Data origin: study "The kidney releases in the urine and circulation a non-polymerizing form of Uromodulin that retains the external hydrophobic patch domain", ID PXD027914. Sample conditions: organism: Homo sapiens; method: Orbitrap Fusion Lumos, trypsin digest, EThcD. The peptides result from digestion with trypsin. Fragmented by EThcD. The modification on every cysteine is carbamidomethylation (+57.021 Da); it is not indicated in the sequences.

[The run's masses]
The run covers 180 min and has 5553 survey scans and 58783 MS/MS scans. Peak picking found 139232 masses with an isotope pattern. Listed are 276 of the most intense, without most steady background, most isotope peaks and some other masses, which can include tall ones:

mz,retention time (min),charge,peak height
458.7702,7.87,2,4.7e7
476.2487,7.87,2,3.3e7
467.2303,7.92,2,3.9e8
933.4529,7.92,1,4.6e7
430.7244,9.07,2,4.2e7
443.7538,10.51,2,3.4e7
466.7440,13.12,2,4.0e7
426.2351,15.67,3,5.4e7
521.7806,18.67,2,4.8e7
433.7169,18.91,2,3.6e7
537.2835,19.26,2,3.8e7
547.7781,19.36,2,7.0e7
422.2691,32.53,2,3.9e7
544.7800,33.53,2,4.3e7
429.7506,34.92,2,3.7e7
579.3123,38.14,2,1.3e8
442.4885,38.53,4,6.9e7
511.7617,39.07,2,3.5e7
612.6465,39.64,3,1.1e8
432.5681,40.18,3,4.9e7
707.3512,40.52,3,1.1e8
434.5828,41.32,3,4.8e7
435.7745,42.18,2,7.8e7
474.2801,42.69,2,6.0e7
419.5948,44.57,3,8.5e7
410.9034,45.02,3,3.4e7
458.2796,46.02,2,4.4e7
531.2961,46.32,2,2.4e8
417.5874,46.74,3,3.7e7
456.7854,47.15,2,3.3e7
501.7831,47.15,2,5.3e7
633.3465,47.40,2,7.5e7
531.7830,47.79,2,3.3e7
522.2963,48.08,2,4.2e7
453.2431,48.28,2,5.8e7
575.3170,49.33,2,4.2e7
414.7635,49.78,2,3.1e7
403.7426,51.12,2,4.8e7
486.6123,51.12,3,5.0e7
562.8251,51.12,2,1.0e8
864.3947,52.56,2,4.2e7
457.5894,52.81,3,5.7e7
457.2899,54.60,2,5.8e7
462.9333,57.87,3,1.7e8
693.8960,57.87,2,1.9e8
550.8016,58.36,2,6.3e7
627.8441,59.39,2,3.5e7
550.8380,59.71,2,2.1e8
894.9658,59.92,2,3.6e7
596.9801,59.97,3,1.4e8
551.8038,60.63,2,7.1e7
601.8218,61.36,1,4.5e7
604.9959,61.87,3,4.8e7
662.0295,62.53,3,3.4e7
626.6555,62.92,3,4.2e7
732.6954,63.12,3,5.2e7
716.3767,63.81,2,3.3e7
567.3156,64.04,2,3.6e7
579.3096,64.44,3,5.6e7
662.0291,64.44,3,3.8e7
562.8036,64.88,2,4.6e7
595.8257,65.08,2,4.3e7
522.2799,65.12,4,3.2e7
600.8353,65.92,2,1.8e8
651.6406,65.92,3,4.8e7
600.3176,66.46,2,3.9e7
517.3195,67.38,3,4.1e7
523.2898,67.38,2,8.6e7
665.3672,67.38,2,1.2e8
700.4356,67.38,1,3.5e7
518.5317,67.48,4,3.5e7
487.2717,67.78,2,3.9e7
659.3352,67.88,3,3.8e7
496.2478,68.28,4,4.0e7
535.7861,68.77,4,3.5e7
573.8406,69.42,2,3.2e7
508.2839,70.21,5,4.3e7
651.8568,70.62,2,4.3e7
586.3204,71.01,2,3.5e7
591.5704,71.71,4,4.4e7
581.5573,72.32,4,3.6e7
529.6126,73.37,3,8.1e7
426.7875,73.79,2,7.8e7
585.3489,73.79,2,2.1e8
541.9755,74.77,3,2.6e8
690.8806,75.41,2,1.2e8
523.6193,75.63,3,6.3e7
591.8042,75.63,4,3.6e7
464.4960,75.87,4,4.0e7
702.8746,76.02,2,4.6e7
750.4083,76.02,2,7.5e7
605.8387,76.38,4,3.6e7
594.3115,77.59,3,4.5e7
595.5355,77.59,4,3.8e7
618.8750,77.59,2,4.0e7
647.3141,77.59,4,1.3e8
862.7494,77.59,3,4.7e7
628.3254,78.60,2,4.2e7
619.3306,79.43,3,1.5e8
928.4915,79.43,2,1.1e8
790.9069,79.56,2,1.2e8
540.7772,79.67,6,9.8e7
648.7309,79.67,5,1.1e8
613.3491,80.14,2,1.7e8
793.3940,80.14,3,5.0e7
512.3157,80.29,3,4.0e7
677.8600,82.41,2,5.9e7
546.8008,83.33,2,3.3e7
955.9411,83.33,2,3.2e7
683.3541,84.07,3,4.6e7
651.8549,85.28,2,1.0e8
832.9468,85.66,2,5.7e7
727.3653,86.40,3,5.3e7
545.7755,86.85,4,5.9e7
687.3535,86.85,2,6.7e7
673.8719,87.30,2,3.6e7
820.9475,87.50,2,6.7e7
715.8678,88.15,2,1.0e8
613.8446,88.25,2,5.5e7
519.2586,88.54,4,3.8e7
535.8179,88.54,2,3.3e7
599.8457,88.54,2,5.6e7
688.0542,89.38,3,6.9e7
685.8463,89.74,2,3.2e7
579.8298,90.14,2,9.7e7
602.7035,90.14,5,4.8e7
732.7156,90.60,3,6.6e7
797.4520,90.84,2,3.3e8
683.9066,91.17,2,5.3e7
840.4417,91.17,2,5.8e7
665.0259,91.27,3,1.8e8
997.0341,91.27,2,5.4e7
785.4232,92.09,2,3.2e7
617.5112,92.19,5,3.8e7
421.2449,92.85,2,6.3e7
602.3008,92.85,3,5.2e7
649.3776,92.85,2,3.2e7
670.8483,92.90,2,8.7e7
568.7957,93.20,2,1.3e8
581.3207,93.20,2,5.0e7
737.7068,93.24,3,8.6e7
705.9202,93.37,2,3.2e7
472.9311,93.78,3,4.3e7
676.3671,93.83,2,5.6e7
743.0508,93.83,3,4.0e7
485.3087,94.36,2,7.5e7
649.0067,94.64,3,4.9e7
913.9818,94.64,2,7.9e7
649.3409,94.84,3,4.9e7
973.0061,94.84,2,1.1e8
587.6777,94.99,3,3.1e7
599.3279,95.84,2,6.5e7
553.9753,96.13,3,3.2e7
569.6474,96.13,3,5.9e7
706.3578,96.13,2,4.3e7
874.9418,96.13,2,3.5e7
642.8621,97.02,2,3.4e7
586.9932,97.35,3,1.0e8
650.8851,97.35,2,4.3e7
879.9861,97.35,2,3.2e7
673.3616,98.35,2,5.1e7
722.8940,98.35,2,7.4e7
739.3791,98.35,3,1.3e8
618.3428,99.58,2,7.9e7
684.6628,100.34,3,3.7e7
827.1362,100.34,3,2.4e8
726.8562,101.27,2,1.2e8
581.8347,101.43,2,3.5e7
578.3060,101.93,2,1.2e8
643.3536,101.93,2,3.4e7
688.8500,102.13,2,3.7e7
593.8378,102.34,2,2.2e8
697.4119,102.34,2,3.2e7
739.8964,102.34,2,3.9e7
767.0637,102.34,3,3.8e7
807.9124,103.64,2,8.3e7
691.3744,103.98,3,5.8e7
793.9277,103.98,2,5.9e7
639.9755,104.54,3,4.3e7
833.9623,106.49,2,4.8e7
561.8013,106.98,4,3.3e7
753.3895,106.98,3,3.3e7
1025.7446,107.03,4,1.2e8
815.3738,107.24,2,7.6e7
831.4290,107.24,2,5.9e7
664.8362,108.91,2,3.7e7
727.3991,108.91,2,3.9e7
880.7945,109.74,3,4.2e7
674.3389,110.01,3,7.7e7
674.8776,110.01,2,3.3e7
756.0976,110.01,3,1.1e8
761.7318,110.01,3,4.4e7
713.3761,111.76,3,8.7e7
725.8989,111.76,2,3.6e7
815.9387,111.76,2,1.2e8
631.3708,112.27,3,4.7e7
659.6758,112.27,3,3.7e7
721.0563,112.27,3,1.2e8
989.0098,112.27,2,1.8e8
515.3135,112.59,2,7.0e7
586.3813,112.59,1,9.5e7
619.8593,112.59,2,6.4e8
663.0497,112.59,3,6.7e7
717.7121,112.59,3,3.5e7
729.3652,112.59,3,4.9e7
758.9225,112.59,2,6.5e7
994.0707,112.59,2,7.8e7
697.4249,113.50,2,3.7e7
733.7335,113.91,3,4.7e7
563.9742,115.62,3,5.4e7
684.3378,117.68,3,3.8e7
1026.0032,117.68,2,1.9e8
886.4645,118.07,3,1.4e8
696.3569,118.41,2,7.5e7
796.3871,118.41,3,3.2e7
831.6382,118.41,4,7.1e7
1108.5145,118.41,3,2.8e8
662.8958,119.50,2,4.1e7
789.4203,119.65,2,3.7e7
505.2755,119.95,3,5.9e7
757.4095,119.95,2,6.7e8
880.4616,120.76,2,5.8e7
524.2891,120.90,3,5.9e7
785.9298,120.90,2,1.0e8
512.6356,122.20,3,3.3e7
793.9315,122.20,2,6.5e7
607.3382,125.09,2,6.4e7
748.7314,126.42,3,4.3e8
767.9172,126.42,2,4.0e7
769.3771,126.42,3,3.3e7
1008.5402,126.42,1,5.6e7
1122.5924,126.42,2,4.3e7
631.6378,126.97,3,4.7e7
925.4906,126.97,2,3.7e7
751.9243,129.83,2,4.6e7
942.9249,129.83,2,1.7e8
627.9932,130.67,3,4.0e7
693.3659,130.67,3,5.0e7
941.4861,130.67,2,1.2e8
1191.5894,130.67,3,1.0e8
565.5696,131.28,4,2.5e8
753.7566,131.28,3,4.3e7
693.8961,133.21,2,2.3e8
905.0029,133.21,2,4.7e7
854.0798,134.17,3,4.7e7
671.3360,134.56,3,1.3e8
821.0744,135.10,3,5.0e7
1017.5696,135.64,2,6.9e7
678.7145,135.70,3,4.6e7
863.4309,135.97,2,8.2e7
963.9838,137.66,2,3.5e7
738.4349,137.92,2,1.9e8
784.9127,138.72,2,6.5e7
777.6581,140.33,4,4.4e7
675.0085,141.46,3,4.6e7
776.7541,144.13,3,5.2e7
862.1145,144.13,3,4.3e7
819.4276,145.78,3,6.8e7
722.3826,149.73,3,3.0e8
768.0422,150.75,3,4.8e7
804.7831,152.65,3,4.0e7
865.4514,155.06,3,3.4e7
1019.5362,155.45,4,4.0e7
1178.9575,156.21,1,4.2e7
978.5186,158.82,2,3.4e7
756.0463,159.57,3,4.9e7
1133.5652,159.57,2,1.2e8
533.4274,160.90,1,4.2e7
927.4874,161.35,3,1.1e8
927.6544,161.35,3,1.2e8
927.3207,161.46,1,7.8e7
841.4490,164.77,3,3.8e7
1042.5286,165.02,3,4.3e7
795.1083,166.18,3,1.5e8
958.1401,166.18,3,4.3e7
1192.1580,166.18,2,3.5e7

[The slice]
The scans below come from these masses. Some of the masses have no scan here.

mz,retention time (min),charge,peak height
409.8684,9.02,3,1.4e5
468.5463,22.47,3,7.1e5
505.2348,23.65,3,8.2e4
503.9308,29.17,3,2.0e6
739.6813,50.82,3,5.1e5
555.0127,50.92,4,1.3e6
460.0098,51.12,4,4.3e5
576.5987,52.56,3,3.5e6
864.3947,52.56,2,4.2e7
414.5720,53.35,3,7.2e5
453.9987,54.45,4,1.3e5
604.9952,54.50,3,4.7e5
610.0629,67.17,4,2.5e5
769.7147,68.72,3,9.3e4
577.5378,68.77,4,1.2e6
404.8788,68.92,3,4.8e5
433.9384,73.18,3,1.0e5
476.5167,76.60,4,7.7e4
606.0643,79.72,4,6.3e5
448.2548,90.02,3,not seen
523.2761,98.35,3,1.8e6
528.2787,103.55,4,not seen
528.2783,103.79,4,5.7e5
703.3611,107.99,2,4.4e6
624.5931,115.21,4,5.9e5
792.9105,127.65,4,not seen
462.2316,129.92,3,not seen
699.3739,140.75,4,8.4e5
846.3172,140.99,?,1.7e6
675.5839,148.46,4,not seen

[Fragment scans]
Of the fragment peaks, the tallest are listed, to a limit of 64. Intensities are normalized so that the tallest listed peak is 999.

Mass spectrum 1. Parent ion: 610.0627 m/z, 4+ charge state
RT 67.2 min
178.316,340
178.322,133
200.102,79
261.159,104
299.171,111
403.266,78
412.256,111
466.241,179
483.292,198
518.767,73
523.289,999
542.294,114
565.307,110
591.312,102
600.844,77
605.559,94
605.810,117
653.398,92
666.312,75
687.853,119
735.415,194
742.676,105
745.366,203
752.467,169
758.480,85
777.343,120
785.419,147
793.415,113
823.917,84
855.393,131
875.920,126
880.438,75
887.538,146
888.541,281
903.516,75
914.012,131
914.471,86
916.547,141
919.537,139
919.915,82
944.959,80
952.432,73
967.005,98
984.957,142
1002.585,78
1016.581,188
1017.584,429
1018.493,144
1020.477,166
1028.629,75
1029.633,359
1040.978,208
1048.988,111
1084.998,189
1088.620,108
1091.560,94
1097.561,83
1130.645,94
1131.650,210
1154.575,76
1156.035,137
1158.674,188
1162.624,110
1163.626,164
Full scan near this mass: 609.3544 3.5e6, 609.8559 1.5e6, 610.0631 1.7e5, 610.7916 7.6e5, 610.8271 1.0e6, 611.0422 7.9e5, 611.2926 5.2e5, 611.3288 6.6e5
Peak labels: c_4 = 403.266 | b_16+++ = 591.312 | p-H2O++++ = 605.559 | p-NH3++++ = 605.810 | y_6 = 666.312 | y_7-H2O = 777.343 | c_7 = 793.415 | z_16++ = 880.438 | z_17++ = 944.959 | c_18++ = 967.005 | z_18++ = 1018.493 | c_21++ = 1154.575
Peptide call: KVTGFENKDPVNVTLESGM(ox)LDK, 90%

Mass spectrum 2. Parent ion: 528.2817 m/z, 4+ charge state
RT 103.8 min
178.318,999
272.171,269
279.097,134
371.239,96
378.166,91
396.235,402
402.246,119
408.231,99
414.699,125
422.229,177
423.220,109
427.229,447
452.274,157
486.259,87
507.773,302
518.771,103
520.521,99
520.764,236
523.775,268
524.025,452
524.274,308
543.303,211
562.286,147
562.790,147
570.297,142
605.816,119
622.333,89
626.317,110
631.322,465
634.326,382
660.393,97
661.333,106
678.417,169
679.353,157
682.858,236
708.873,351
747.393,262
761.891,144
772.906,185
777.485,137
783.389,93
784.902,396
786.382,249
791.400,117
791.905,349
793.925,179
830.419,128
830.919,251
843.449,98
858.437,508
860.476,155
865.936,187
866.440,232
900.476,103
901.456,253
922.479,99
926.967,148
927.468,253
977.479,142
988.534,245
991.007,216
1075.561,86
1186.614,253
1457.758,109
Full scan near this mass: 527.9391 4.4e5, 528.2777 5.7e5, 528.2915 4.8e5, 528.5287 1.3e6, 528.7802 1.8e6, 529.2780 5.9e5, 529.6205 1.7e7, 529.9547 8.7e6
Peak labels: c_3 = 396.235 | b_7++ = 422.229 | y_13+++ = 423.220 | z_4 = 452.274 | b_9++ = 486.259 | z_10++ = 518.771 | b_10-H2O++ = 520.764 | p-H2O++++ = 523.775 | p-NH3++++ = 524.025 | p-NH3++++ 13C = 524.274 | c_4 = 543.303 | z_11++ = 562.286 | z_11++ 13C = 562.790 | y_11++ = 570.297 | y_12++ = 605.816 | c_12++ = 622.333 | z_13++ = 626.317 | y_13++ = 634.326 | z_14++ = 682.858 | c_6 = 747.393 | c_15++ = 772.906 | z_16++ = 784.902 | c_16++ = 830.419 | c_16++ 13C = 830.919 | b_7 = 843.449 | z_17++ = 858.437 | c_7 = 860.476 | c_17++ = 865.936 | y_17++ = 866.440 | b_8 = 900.476 | c_18++ = 922.479 | z_18++ = 926.967 | z_18++ 13C = 927.468 | c_9 = 988.534 | c_19++ = 991.007 | c_10 = 1075.561
Peptide call: QIHFFGLGASAPVAMDALHK, 90%

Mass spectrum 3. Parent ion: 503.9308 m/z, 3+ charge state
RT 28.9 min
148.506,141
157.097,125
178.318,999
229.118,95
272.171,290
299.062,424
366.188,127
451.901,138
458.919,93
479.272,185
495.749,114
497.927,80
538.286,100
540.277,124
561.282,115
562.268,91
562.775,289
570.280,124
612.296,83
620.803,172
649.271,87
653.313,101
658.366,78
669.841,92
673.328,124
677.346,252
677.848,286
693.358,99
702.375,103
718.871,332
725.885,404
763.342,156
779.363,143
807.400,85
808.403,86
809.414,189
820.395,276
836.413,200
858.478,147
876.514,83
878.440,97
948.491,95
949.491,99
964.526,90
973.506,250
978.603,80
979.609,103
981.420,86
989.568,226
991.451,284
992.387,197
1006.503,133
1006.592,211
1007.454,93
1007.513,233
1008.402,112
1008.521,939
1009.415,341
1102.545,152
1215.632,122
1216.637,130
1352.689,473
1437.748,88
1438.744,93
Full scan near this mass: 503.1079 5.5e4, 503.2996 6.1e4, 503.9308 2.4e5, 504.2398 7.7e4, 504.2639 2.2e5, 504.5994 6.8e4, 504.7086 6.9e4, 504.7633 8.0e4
Peak labels: b_2 = 157.097 | y_11+++ = 451.901 | p-H2O+++ = 497.927 | z_4 = 538.286 | z_9++ = 562.268 | y_9++ = 570.280 | y_10-NH3++ = 612.296 | y_10++ = 620.803 | z_5 = 653.313 | y_11++ = 677.346 | y_11++ 13C = 677.848 | c_7 = 702.375 | z_12++ = 718.871 | y_6-NH3 = 808.403 | z_6 = 809.414 | c_8 = 858.478 | c_9 = 973.506 | c_10 = 1102.545 | c_11 = 1215.632 | c_11 13C = 1216.637 | c_12 = 1352.689 | z_12+H = 1437.748 | z_12+H 13C = 1438.744
Peptide call: GVLTDAQRDELHR, 99%

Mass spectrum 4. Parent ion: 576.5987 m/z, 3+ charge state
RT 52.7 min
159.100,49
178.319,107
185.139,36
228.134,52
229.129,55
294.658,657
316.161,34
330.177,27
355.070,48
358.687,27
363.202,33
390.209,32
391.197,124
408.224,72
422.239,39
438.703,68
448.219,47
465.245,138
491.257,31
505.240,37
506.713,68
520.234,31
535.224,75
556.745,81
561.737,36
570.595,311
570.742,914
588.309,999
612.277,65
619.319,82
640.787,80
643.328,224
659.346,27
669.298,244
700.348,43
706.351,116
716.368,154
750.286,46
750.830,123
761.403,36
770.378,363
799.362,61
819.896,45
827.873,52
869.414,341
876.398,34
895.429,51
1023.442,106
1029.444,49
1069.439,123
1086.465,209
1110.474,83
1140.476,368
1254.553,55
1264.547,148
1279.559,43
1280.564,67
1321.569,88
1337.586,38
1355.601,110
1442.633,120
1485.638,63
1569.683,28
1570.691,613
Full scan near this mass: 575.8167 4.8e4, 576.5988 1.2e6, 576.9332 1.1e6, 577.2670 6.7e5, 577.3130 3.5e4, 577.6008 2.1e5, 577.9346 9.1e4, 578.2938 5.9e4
Peak labels: z_1 = 159.100 | b_3 = 228.134 | y_5++ = 294.658 | y_6++ = 330.177 | y_7++ = 358.687 | a_4 = 363.202 | y_3 = 390.209 | b_4 = 391.197 | c_4 = 408.224 | y_8++ = 438.703 | b_5 = 448.219 | c_5 = 465.245 | y_4 = 491.257 | b_6 = 505.240 | y_9++ = 520.234 | p-H2O+++ = 570.595 | y_5 = 588.309 | y_11++ = 612.277 | c_7 = 619.319 | y_12++ = 640.787 | z_6 = 643.328 | y_6 = 659.346 | y_13++ = 669.298 | z_7 = 700.348 | c_8 = 706.351 | y_7 = 716.368 | y_14++ = 750.830 | z_15++ = 799.362 | z_16++ = 827.873 | c_9 = 869.414 | y_8 = 876.398 | z_9 = 1023.442 | c_10 = 1029.444 | b_11 = 1069.439 | c_11 = 1086.465 | z_10 = 1110.474 | b_12 = 1140.476 | c_13 = 1254.553 | z_12 = 1264.547 | y_12 = 1280.564 | z_13 = 1321.569 | y_13 = 1337.586 | c_14 = 1355.601 | c_15 = 1442.633 | z_14+H = 1485.638 | c_16-H = 1569.683 | c_16 = 1570.691
Peptide call: GGLYGGPSYCGAPTSQR, 99%

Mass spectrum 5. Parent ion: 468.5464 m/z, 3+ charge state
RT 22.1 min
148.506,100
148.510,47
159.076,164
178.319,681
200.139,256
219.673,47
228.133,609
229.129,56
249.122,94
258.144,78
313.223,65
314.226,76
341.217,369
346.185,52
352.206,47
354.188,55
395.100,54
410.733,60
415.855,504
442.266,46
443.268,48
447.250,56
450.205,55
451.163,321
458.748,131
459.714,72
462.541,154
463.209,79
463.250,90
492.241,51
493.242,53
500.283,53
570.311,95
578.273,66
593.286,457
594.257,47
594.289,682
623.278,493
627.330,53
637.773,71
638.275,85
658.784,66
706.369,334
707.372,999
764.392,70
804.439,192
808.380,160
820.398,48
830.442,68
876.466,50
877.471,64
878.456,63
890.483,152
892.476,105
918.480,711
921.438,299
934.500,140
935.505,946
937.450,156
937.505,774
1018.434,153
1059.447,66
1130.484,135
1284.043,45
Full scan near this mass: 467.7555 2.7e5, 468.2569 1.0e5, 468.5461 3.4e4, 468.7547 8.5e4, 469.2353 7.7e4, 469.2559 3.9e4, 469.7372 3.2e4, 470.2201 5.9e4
Peak labels: b_2 = 159.076 | a_3 = 228.133 | z_4 = 346.185 | y_11+++ = 415.855 | p-H2O+++ = 462.541 | c_5 = 500.283 | y_11++ = 623.278 | c_12++ = 637.773 | c_12++ 13C = 638.275 | z_12++ = 658.784 | z_9 = 1018.434 | c_9 = 1059.447 | c_10 = 1130.484
Peptide call: ASPNLMMHCASGK, 98%

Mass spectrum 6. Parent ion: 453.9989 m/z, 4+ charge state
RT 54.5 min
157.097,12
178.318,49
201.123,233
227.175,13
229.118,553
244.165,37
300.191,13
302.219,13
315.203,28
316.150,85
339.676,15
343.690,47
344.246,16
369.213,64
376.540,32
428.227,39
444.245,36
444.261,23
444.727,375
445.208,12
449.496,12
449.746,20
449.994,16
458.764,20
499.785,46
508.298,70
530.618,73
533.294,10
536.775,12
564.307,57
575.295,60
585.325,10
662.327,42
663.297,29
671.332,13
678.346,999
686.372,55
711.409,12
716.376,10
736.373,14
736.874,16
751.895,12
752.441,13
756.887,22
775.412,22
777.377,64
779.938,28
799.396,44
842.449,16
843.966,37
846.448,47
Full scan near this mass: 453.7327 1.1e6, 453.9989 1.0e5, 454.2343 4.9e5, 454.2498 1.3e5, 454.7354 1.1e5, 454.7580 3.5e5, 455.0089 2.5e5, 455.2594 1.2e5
Peak labels: c_3 = 302.219 | y_6++ = 343.690 | b_10+++ = 376.540 | p-H2O++++ = 449.496 | p-NH3++++ = 449.746 | p-NH3++++ 13C = 449.994 | c_8++ = 458.764 | b_9++ = 499.785 | c_9++ = 508.298 | b_10++ = 564.307 | y_6 = 686.372 | c_13++ = 736.373 | c_13++ 13C = 736.874 | b_7-H2O = 752.441 | z_13++ = 756.887 | z_7 = 799.396 | c_15++ = 842.449
Peptide call: KVGESLREVEPDDLVK, 90%
Likely also present: DLSFEAPK/2 at m/z 453.73, with b_2 = 229.118 | y_2 = 244.165 | y_3 = 315.203 | b_3 = 316.150 | y_4 = 444.245 | b_6 = 663.297 | y_6 = 678.346

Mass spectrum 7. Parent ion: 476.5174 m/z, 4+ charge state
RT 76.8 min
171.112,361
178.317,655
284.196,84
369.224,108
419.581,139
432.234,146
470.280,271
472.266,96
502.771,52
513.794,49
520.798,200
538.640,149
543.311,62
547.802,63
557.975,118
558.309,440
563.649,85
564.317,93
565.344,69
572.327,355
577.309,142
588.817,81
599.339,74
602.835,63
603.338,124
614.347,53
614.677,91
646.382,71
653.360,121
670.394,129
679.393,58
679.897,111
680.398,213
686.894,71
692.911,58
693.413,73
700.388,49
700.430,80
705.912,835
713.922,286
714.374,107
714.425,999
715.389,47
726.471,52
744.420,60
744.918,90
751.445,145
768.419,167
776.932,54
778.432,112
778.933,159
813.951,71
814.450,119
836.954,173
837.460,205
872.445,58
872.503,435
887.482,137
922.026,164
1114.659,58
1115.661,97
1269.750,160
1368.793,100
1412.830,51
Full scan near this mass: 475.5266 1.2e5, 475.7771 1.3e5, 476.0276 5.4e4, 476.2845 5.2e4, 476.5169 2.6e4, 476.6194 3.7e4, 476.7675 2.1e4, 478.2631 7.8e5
Peak labels: c_3 = 369.224 | b_8++ = 432.234 | y_8++ = 472.266 | y_9++ = 520.798 | c_5 = 565.344 | z_10++ = 577.309 | z_5 = 599.339 | c_11++ = 602.835 | c_12++ = 653.360 | z_6 = 700.388 | c_7 = 751.445 | z_14++ = 768.419 | c_14++ = 778.432 | c_14++ 13C = 778.933 | c_15++ = 813.951 | c_15++ 13C = 814.450 | z_15++ = 836.954 | z_15++ 13C = 837.460 | c_16++ = 887.482
Peptide call: LTHVPSVEPLNTLHAFK, 99%

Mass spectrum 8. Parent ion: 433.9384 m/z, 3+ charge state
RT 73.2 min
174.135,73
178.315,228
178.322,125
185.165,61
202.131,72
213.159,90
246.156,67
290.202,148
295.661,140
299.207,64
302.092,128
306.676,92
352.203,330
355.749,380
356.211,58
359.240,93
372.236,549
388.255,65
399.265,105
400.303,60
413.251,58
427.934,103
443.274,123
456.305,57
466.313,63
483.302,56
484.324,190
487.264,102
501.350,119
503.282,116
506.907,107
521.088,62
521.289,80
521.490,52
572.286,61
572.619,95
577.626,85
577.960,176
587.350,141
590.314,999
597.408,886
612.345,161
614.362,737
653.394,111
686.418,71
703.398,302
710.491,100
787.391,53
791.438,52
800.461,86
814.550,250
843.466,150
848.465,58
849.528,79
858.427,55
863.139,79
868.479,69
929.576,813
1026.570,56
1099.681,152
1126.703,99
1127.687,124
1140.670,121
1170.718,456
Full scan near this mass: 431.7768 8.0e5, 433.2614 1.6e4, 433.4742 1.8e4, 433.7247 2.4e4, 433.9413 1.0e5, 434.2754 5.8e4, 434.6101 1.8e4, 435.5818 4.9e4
Peak labels: c_1 = 174.135 | z_2 = 202.131 | b_5-H2O++ = 290.202 | y_6++ = 295.661 | b_5++ = 299.207 | y_7++ = 352.203 | b_6++ = 355.749 | z_4 = 372.236 | y_4 = 388.255 | b_7++ = 399.265 | c_3 = 400.303 | p-H2O+++ = 427.934 | b_4-H2O = 466.313 | b_4 = 484.324 | z_5 = 487.264 | c_4 = 501.350 | y_5 = 503.282 | y_6 = 590.314 | b_5 = 597.408 | y_7 = 703.398 | b_6 = 710.491 | z_8 = 800.461 | c_7 = 814.550 | c_8 = 929.576 | c_10 = 1099.681 | z_11 = 1127.687 | c_11 = 1170.718
Peptide call: RLITLISDAVAK, 99%

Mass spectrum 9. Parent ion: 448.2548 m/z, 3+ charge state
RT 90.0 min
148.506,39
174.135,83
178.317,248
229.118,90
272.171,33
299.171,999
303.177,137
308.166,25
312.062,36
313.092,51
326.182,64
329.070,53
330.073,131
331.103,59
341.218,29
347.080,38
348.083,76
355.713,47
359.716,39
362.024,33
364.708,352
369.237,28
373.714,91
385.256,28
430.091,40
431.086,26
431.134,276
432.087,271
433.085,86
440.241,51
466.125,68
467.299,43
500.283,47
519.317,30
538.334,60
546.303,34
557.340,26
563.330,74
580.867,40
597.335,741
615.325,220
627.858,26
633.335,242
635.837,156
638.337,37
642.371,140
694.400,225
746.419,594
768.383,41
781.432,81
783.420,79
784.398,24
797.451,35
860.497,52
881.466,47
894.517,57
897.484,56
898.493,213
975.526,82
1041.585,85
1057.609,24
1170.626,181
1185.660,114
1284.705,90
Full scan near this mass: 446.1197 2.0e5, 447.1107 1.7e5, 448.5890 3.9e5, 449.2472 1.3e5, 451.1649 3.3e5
Peak labels: c_1 = 174.135 | internal DL = 229.118 | y_2 = 272.171 | y_5++ = 299.171 | c_2 = 303.177 | b_5-H2O++ = 308.166 | y_6++ = 355.713 | b_6-H2O++ = 364.708 | z_3 = 369.237 | b_6++ = 373.714 | y_3 = 385.256 | y_4 = 500.283 | b_4 = 546.303 | c_4 = 563.330 | y_5 = 597.335 | b_5-H2O = 615.325 | b_5 = 633.335 | z_6 = 694.400 | b_6 = 746.419 | z_7 = 781.432 | y_7 = 797.451 | c_7 = 860.497 | z_8 = 894.517 | c_8 = 975.526 | z_9 = 1041.585 | y_9 = 1057.609 | z_10 = 1170.626 | c_10 = 1185.660
Peptide call: REFLSLPDLPR, 99%

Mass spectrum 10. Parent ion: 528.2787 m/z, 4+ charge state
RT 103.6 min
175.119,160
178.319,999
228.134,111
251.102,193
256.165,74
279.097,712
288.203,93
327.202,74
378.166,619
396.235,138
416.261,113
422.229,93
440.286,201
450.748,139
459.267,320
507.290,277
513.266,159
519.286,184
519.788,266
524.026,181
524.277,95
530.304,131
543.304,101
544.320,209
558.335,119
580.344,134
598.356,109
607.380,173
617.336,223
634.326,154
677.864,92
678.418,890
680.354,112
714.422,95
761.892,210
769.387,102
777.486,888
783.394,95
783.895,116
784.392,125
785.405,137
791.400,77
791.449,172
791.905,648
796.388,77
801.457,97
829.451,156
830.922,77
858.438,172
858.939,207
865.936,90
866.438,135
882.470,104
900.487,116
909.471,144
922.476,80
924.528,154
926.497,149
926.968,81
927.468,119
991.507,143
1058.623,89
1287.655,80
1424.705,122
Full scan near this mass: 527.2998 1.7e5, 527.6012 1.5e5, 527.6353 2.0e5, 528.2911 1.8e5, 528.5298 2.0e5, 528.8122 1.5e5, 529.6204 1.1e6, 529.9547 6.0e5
The same precursor as scan 2 and at about the same time. Shared peaks include that scan's c_3, c_4, c_17++, c_18++, y_13++, y_17++, z_17++ and z_18++.
Peak labels: c_3 = 396.235 | b_7++ = 422.229 | b_8++ = 450.748 | p-NH3++++ = 524.026 | p-NH3++++ 13C = 524.277 | c_4 = 543.304 | y_13++ = 634.326 | z_7 = 769.387 | y_16-H2O++ = 783.895 | y_16-NH3++ = 784.392 | y_7 = 785.405 | z_17++ = 858.438 | z_17++ 13C = 858.939 | c_17++ = 865.936 | y_17++ = 866.438 | b_8-H2O = 882.470 | b_8 = 900.487 | c_18++ = 922.476 | z_18++ = 926.968 | z_18++ 13C = 927.468 | y_19++ = 991.507
Peptide call: QIHFFGLGASAPVAMDALHK, 90%

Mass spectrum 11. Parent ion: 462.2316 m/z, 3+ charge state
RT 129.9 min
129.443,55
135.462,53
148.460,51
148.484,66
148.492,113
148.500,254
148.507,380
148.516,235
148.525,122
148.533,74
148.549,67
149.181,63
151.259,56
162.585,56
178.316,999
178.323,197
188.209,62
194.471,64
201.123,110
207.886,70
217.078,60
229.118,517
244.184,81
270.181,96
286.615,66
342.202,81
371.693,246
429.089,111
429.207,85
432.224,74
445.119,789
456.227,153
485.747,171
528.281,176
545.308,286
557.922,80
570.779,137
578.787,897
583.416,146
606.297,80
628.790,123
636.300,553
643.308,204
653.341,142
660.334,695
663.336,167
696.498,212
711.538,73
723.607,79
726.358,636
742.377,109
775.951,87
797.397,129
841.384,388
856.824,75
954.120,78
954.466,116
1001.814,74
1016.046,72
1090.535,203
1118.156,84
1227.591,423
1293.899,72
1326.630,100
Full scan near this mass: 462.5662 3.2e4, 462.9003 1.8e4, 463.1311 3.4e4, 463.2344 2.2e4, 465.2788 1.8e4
Peak labels: a_2 = 201.123 | b_2 = 229.118 | y_5++ = 371.693 | y_6++ = 429.207 | c_3 = 432.224 | p-H2O+++ = 456.227 | y_7++ = 485.747 | b_4 = 528.281 | c_4 = 545.308 | z_8++ = 570.779 | y_8++ = 578.787 | y_9++ = 636.300 | b_5 = 643.308 | c_5 = 660.334 | z_5 = 726.358 | y_5 = 742.377 | z_6 = 841.384 | z_7 = 954.466 | c_8 = 1090.535 | c_9 = 1227.591
Peptide call: IDWLDFPWHR, 75% or IDWIDFPWHR, 25%
The sequence fits with Ile and with Leu.

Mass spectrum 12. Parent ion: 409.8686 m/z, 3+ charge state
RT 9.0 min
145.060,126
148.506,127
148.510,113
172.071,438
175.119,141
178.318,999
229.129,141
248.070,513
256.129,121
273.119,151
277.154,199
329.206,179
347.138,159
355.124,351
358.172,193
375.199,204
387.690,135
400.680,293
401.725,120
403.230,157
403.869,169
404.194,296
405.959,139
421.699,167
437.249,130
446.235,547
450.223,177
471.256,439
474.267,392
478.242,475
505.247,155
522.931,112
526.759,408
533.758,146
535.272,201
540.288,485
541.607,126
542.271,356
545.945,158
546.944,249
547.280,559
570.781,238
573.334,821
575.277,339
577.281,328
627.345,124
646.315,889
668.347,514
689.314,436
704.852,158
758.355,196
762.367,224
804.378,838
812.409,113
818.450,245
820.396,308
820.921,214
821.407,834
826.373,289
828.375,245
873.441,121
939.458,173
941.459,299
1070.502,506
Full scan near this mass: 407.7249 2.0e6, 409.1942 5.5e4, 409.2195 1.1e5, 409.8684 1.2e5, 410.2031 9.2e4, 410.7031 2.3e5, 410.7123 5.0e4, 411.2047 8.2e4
Peak labels: b_2 = 145.060 | y_1 = 175.119 | b_3 = 273.119 | c_4 = 403.230 | p-NH3+++ = 404.194 | y_6++ = 421.699 | y_7++ = 478.242 | b_5-H2O = 505.247 | y_8-NH3++ = 533.758 | c_5 = 540.288 | y_8++ = 542.271 | y_9++ = 570.781 | c_6 = 668.347 | z_5 = 689.314 | z_6 = 826.373 | c_7 = 828.375 | z_7 = 939.458 | c_8 = 941.459 | c_9 = 1070.502
Peptide call: SGQIHQCLER, 99%

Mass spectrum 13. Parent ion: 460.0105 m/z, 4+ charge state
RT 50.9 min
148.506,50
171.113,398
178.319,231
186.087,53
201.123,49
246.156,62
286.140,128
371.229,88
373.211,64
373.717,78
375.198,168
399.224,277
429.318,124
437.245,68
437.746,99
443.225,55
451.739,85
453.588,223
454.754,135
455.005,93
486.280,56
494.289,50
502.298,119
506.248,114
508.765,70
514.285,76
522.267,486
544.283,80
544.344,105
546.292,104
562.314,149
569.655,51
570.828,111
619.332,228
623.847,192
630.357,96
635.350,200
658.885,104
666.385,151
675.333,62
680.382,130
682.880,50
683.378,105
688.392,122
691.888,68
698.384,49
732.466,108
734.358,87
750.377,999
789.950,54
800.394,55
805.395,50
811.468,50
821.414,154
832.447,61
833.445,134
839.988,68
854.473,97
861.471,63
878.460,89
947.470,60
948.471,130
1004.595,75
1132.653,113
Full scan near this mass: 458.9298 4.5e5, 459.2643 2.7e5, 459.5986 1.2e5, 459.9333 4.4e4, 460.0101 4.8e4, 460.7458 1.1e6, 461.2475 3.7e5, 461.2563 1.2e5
Peak labels: y_3 = 373.211 | c_10++ = 514.285 | b_11++ = 562.314 | c_11++ = 570.828 | z_13++ = 682.880 | b_13++ = 683.378 | c_13++ = 691.888 | z_6 = 698.384 | c_15++ = 789.950 | z_7 = 811.468 | y_16-NH3++ = 832.447 | c_16++ = 854.473
Peptide call: RGDKVPAQASLLEVPEK, 98%

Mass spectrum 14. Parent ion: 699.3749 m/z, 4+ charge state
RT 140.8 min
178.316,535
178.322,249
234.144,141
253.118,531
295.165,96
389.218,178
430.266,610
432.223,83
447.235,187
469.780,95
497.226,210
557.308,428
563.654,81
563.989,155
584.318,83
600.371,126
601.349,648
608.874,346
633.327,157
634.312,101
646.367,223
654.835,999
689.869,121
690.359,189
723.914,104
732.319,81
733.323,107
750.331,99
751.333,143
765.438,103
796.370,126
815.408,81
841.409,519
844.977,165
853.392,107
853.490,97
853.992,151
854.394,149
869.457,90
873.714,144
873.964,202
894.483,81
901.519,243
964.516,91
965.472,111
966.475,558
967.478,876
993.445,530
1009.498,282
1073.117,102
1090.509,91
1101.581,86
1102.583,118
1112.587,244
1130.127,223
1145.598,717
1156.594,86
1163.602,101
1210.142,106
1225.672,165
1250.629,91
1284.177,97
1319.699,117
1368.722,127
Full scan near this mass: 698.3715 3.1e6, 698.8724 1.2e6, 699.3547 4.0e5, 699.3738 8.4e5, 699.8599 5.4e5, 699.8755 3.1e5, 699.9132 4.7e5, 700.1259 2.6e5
Peak labels: c_8++ = 469.780 | y_8++ = 497.226 | b_15+++ = 563.654 | b_15+++ 13C = 563.989 | b_16+++ = 601.349 | b_15++ = 844.977 | c_15++ = 853.490 | c_15++ 13C = 853.992 | b_16++ = 901.519 | y_8 = 993.445 | z_9 = 1090.509 | z_19++ = 1112.587 | c_20++ = 1130.127 | c_21++ = 1210.142
Peptide call: RVDPSRPLLPPAELFLPVEDCFAR, 90%

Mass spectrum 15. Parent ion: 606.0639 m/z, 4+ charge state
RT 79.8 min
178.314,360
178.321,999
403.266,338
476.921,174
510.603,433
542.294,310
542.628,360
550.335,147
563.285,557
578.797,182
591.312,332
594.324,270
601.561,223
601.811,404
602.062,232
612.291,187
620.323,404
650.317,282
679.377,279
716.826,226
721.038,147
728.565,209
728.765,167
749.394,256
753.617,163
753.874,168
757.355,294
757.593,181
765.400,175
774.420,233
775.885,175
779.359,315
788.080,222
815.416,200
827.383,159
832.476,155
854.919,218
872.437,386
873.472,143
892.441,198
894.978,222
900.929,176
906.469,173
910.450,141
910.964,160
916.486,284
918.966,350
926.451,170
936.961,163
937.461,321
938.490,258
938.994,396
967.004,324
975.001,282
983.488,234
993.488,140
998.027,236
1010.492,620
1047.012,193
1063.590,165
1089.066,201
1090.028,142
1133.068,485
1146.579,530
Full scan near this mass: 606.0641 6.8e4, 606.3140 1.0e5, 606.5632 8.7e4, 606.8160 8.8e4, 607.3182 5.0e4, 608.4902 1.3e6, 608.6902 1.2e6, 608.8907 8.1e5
Against scan 1, this peptide measures about 16.00 Da lighter. The peaks in common include scan 1's b_16+++, c_4 and c_18++. Shifted by that mass, divided by the ion's charge: that scan's c_21++ to 1146.579, y_6 to 650.317, z_16++ to 872.437, z_17++ to 936.961, z_18++ to 1010.492.
Peak labels: c_4 = 403.266 | b_13+++ = 476.921 | b_14+++ = 510.603 | c_5 = 550.335 | y_5 = 563.285 | b_16+++ = 591.312 | p-H2O++++ = 601.561 | p-NH3++++ = 601.811 | p-NH3++++ 13C = 602.062 | b_17+++ = 620.323 | y_6 = 650.317 | c_6 = 679.377 | b_14++ = 765.400 | y_7 = 779.359 | z_15++ = 815.416 | z_16++ = 872.437 | y_8 = 892.441 | c_16++ = 894.978 | z_17++ = 936.961 | z_17++ 13C = 937.461 | c_17++ = 938.490 | c_17++ 13C = 938.994 | c_18++ = 967.004 | y_9 = 993.488 | z_18++ = 1010.492 | y_19++ = 1047.012 | c_20++ = 1089.066 | c_21++ = 1146.579
Peptide call: KVTGFENKDPVNVTLESGMLDK, 99%

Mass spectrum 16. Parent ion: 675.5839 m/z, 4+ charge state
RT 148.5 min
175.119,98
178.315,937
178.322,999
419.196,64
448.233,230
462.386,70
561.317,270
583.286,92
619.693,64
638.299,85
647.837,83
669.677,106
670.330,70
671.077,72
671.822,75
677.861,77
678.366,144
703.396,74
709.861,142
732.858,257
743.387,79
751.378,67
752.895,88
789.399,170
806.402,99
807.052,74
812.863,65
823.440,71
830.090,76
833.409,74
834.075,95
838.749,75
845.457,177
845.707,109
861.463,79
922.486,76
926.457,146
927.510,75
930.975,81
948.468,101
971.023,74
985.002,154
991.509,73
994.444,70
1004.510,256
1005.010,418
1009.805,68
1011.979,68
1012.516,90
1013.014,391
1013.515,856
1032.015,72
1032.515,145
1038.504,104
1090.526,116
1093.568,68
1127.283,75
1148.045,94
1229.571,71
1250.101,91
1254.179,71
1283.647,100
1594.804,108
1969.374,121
Peak labels: c_7 = 638.299 | p-H2O++++ = 671.077 | z_5 = 678.366 | y_11++ = 703.396 | z_12++ = 752.895 | c_9 = 806.402 | c_17++ = 812.863 | z_23+++ = 833.409 | y_23+++ = 838.749 | c_11 = 994.444 | y_17++ = 1004.510 | y_17++ 13C = 1005.010 | c_20++ = 1011.979 | z_18++ = 1032.015 | z_18++ 13C = 1032.515
Peptide call: ANSGHPGAPMGMADIAEVLWRDYLK, 60%

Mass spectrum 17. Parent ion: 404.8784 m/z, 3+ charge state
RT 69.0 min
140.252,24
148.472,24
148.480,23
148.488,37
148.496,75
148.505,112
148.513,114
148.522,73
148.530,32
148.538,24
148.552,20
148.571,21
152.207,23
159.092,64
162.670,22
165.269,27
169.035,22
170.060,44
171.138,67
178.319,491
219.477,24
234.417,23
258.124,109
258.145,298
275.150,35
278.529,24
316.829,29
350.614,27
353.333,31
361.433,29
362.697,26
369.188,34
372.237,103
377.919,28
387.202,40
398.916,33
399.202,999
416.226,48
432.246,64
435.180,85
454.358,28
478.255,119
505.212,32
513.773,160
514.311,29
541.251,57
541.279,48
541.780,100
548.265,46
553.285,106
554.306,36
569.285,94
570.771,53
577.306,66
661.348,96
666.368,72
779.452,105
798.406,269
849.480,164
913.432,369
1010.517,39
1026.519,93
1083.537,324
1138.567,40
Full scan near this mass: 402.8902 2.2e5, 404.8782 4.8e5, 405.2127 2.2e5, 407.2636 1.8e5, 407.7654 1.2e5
Peak labels: imm W = 159.092 | b_2 = 258.124 | c_2 = 275.150 | internal CLL = 387.202 | p-NH3+++ = 399.202 | z_4 = 416.226 | y_4 = 432.246 | c_3 = 435.180 | y_8++ = 478.255 | y_9++ = 513.773 | c_4 = 548.265 | z_5 = 553.285 | c_5 = 661.348 | z_6 = 666.368 | z_7 = 779.452 | c_6 = 798.406 | c_7 = 913.432 | z_9 = 1010.517 | c_8 = 1026.519 | c_9 = 1083.537
Peptide call: WACLLHDLGK, 99%

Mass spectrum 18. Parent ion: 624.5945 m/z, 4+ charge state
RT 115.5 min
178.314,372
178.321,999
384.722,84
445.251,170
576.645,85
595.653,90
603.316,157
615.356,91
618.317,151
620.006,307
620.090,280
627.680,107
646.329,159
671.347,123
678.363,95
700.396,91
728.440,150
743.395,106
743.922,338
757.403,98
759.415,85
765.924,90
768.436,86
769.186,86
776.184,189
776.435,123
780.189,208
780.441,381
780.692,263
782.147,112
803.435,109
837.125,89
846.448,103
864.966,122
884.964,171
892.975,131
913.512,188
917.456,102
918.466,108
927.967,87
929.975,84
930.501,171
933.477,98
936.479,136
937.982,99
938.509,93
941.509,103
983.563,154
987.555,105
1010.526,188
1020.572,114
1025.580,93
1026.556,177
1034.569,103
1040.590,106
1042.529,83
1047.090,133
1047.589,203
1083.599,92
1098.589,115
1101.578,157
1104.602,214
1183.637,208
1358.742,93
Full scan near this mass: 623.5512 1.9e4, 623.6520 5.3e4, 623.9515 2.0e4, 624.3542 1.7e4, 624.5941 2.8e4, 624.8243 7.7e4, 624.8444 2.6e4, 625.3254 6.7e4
Peak labels: b_8++ = 384.722 | c_4 = 445.251 | y_16+++ = 576.645 | y_17+++ = 595.653 | c_6 = 615.356 | p-H2O++++ = 620.090 | z_7 = 671.347 | c_7 = 728.440 | c_14++ = 743.922 | z_14++ = 757.403 | b_8 = 768.436 | z_23+++ = 803.435 | z_17++ = 884.964 | y_17++ = 892.975 | c_17++ = 913.512 | z_18++ = 941.509 | c_10 = 983.563 | z_10 = 1010.526 | y_20++ = 1034.569 | c_20++ = 1047.090 | c_20++ 13C = 1047.589 | c_11 = 1098.589 | c_21++ = 1104.602 | c_23++ = 1183.637 | c_13 = 1358.742
Peptide call: ARAELGLGPTDLFKLPEAPVDTGK, 99%

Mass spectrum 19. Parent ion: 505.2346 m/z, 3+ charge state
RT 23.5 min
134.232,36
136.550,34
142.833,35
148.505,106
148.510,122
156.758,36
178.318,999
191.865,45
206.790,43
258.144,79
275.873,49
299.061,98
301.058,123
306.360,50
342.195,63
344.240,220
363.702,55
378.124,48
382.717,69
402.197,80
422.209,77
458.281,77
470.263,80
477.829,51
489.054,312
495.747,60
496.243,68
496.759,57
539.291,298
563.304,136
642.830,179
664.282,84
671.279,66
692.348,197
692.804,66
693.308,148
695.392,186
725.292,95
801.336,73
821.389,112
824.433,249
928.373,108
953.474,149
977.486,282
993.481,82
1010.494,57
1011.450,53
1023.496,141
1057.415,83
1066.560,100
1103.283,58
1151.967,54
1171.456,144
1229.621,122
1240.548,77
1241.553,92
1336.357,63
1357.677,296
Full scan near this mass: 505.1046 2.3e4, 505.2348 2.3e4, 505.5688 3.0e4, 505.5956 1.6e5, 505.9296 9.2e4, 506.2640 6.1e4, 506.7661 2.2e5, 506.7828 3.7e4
Peak labels: b_6++ = 342.195 | c_3 = 344.240 | b_7++ = 422.209 | c_4 = 458.281 | z_11++ = 664.282 | y_6 = 671.279 | c_12++ = 692.804 | z_8 = 928.373 | c_8 = 1023.496 | z_9 = 1057.415 | z_10 = 1171.456 | c_10 = 1240.548 | c_10 13C = 1241.553
Peptide call: LGRNELCYCGSGK, 99%

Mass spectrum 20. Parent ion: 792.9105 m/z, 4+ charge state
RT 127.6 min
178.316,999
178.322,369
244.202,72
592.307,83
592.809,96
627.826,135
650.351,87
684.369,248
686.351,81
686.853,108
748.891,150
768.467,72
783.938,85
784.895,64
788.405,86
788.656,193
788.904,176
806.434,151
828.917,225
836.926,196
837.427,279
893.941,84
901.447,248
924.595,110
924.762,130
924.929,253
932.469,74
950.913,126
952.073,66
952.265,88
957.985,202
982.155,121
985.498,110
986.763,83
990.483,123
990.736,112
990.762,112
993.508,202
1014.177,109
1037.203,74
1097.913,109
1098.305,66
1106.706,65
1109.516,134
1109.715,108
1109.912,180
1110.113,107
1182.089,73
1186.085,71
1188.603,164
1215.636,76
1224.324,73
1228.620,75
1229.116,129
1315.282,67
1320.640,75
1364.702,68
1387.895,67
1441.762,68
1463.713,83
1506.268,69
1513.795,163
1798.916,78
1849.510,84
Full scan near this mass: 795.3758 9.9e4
Peak labels: c_2 = 244.202 | z_13++ = 686.351 | z_13++ 13C = 686.853 | y_15-NH3++ = 784.895 | p-H2O++++ = 788.405 | p-NH3++++ = 788.656 | p-NH3++++ 13C = 788.904 | z_16++ = 828.917 | y_16++ = 836.926 | y_16++ 13C = 837.427 | y_17++ = 901.447 | y_27+++ = 932.469 | y_18++ = 957.985 | z_19++ = 985.498 | y_19++ = 993.508 | c_23++ = 1215.636 | y_24++ = 1228.620 | y_24++ 13C = 1229.116 | z_28++ = 1463.713 | c_29++ = 1506.268 | c_14 = 1513.795
Peptide call: LLFPQNAAEQAALESPTFAIKGDGPQPAMR, 90%

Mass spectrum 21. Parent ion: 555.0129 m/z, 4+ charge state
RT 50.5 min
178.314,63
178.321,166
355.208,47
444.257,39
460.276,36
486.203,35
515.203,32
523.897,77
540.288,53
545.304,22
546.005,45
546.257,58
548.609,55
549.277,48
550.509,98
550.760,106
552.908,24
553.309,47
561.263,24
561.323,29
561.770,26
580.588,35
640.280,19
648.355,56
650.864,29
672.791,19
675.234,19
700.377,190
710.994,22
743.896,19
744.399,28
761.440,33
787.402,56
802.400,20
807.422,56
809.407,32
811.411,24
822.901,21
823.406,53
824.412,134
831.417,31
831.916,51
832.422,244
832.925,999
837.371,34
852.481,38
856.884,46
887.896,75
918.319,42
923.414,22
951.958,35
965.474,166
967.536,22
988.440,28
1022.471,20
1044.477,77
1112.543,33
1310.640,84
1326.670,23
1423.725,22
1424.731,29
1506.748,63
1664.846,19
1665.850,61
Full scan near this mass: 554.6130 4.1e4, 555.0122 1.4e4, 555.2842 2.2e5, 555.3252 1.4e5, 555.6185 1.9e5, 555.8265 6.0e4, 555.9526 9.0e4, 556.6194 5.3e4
Peak labels: z_4 = 444.257 | y_4 = 460.276 | b_13+++ = 486.203 | c_4 = 515.203 | b_14+++ = 523.897 | z_5 = 545.304 | p-H2O++++ = 550.509 | p-NH3++++ = 550.760 | b_15+++ = 552.908 | y_5 = 561.323 | y_6 = 648.355 | z_12++ = 650.864 | c_12++ = 672.791 | c_5 = 675.234 | z_14++ = 743.896 | z_14++ 13C = 744.399 | y_7 = 761.440 | c_15++ = 837.371 | c_16++ = 887.896 | c_8 = 918.319 | c_17++ = 923.414 | c_19++ = 1044.477
Peptide call: AHCECGADKINAELSTAEIK, 99%

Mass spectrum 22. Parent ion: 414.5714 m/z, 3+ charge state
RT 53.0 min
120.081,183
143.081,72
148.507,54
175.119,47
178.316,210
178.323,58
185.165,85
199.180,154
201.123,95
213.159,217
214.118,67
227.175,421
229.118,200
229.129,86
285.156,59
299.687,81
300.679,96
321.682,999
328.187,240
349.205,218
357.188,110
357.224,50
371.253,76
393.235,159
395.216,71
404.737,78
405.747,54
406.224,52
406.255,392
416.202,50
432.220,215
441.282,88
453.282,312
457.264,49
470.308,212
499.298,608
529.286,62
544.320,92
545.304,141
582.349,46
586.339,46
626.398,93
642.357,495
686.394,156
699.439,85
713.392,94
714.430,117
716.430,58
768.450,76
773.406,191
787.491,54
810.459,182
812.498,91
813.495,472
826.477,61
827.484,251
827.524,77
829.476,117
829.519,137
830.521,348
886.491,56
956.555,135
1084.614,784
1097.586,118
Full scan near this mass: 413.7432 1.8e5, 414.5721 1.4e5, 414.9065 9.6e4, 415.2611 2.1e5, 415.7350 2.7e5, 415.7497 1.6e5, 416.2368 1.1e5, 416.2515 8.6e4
Peak labels: imm F = 120.081 | y_1 = 175.119 | b_5++ = 300.679 | y_5++ = 321.682 | b_6++ = 349.205 | c_3 = 357.224 | y_6++ = 395.216 | b_7++ = 405.747 | z_3 = 416.202 | y_3 = 432.220 | b_4 = 453.282 | c_4 = 470.308 | z_4 = 529.286 | y_4 = 545.304 | y_5 = 642.357 | c_6 = 714.430 | z_6 = 773.406 | z_7 = 886.491 | c_8 = 956.555 | c_9 = 1084.614 | z_9 = 1097.586
Peptide call: KNPLFPLEQR, 99%

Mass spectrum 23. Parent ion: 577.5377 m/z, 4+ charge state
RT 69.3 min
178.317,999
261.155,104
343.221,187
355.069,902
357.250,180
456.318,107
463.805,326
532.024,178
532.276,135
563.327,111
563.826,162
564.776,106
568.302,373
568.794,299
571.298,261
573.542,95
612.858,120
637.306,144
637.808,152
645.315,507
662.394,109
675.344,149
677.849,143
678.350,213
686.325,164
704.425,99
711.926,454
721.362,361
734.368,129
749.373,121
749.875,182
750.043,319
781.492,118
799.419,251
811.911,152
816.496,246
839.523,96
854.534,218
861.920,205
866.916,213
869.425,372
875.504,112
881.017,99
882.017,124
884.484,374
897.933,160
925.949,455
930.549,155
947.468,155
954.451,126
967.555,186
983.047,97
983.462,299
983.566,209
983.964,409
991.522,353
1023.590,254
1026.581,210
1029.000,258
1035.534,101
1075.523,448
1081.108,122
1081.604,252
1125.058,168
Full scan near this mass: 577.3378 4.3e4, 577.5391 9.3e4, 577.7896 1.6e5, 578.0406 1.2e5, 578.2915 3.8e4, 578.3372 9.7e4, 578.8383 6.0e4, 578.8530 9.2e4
Peak labels: z_3 = 343.221 | c_10++ = 568.794 | c_5 = 571.298 | z_12++ = 637.306 | z_12++ 13C = 637.808 | y_12++ = 645.315 | c_12++ = 677.849 | c_12++ 13C = 678.350 | c_6 = 686.325 | c_13++ = 721.362 | c_14++ = 749.875 | z_15++ = 811.911 | c_16++ = 861.920 | z_16++ = 869.425 | z_17++ = 897.933 | c_17++ = 925.949 | z_18++ = 947.468 | z_9 = 954.451 | c_18++ = 983.462 | c_18++ 13C = 983.964 | z_19++ = 1029.000 | c_9 = 1035.534 | c_20++ = 1075.523
Peptide call: HPYVGDLVHTAFSGSHQDAIR, 99%
Likely also present: TAEGLEVVPLK/2 at m/z 578.33, with y_3 = 357.250 | y_4 = 456.318 | b_8 = 799.419 | y_8 = 854.534

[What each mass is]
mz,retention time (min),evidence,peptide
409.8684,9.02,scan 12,SGQIHQCLER
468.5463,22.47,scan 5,ASPNLMMHCASGK
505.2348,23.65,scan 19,LGRNELCYCGSGK
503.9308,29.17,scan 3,GVLTDAQRDELHR
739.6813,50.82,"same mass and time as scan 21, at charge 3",AHCECGADKINAELSTAEIK
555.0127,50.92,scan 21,AHCECGADKINAELSTAEIK
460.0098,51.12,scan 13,RGDKVPAQASLLEVPEK
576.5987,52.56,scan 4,GGLYGGPSYCGAPTSQR
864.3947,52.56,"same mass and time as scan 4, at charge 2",GGLYGGPSYCGAPTSQR
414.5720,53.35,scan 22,KNPLFPLEQR
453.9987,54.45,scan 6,KVGESLREVEPDDLVK
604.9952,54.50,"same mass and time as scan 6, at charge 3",KVGESLREVEPDDLVK
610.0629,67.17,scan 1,KVTGFENKDPVNVTLESGM(ox)LDK
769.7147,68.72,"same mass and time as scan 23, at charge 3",HPYVGDLVHTAFSGSHQDAIR
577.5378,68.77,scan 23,HPYVGDLVHTAFSGSHQDAIR
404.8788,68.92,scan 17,WACLLHDLGK
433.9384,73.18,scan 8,RLITLISDAVAK
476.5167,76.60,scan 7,LTHVPSVEPLNTLHAFK
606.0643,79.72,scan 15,KVTGFENKDPVNVTLESGMLDK
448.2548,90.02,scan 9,REFLSLPDLPR
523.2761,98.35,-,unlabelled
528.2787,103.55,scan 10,QIHFFGLGASAPVAMDALHK
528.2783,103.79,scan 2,QIHFFGLGASAPVAMDALHK
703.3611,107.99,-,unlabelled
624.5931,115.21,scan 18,ARAELGLGPTDLFKLPEAPVDTGK
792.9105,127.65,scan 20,LLFPQNAAEQAALESPTFAIKGDGPQPAMR
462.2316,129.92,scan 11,IDWLDFPWHR (I or L uncertain)
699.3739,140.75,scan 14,RVDPSRPLLPPAELFLPVEDCFAR
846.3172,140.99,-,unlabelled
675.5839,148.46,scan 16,ANSGHPGAPMGMADIAEVLWRDYLK (uncertain)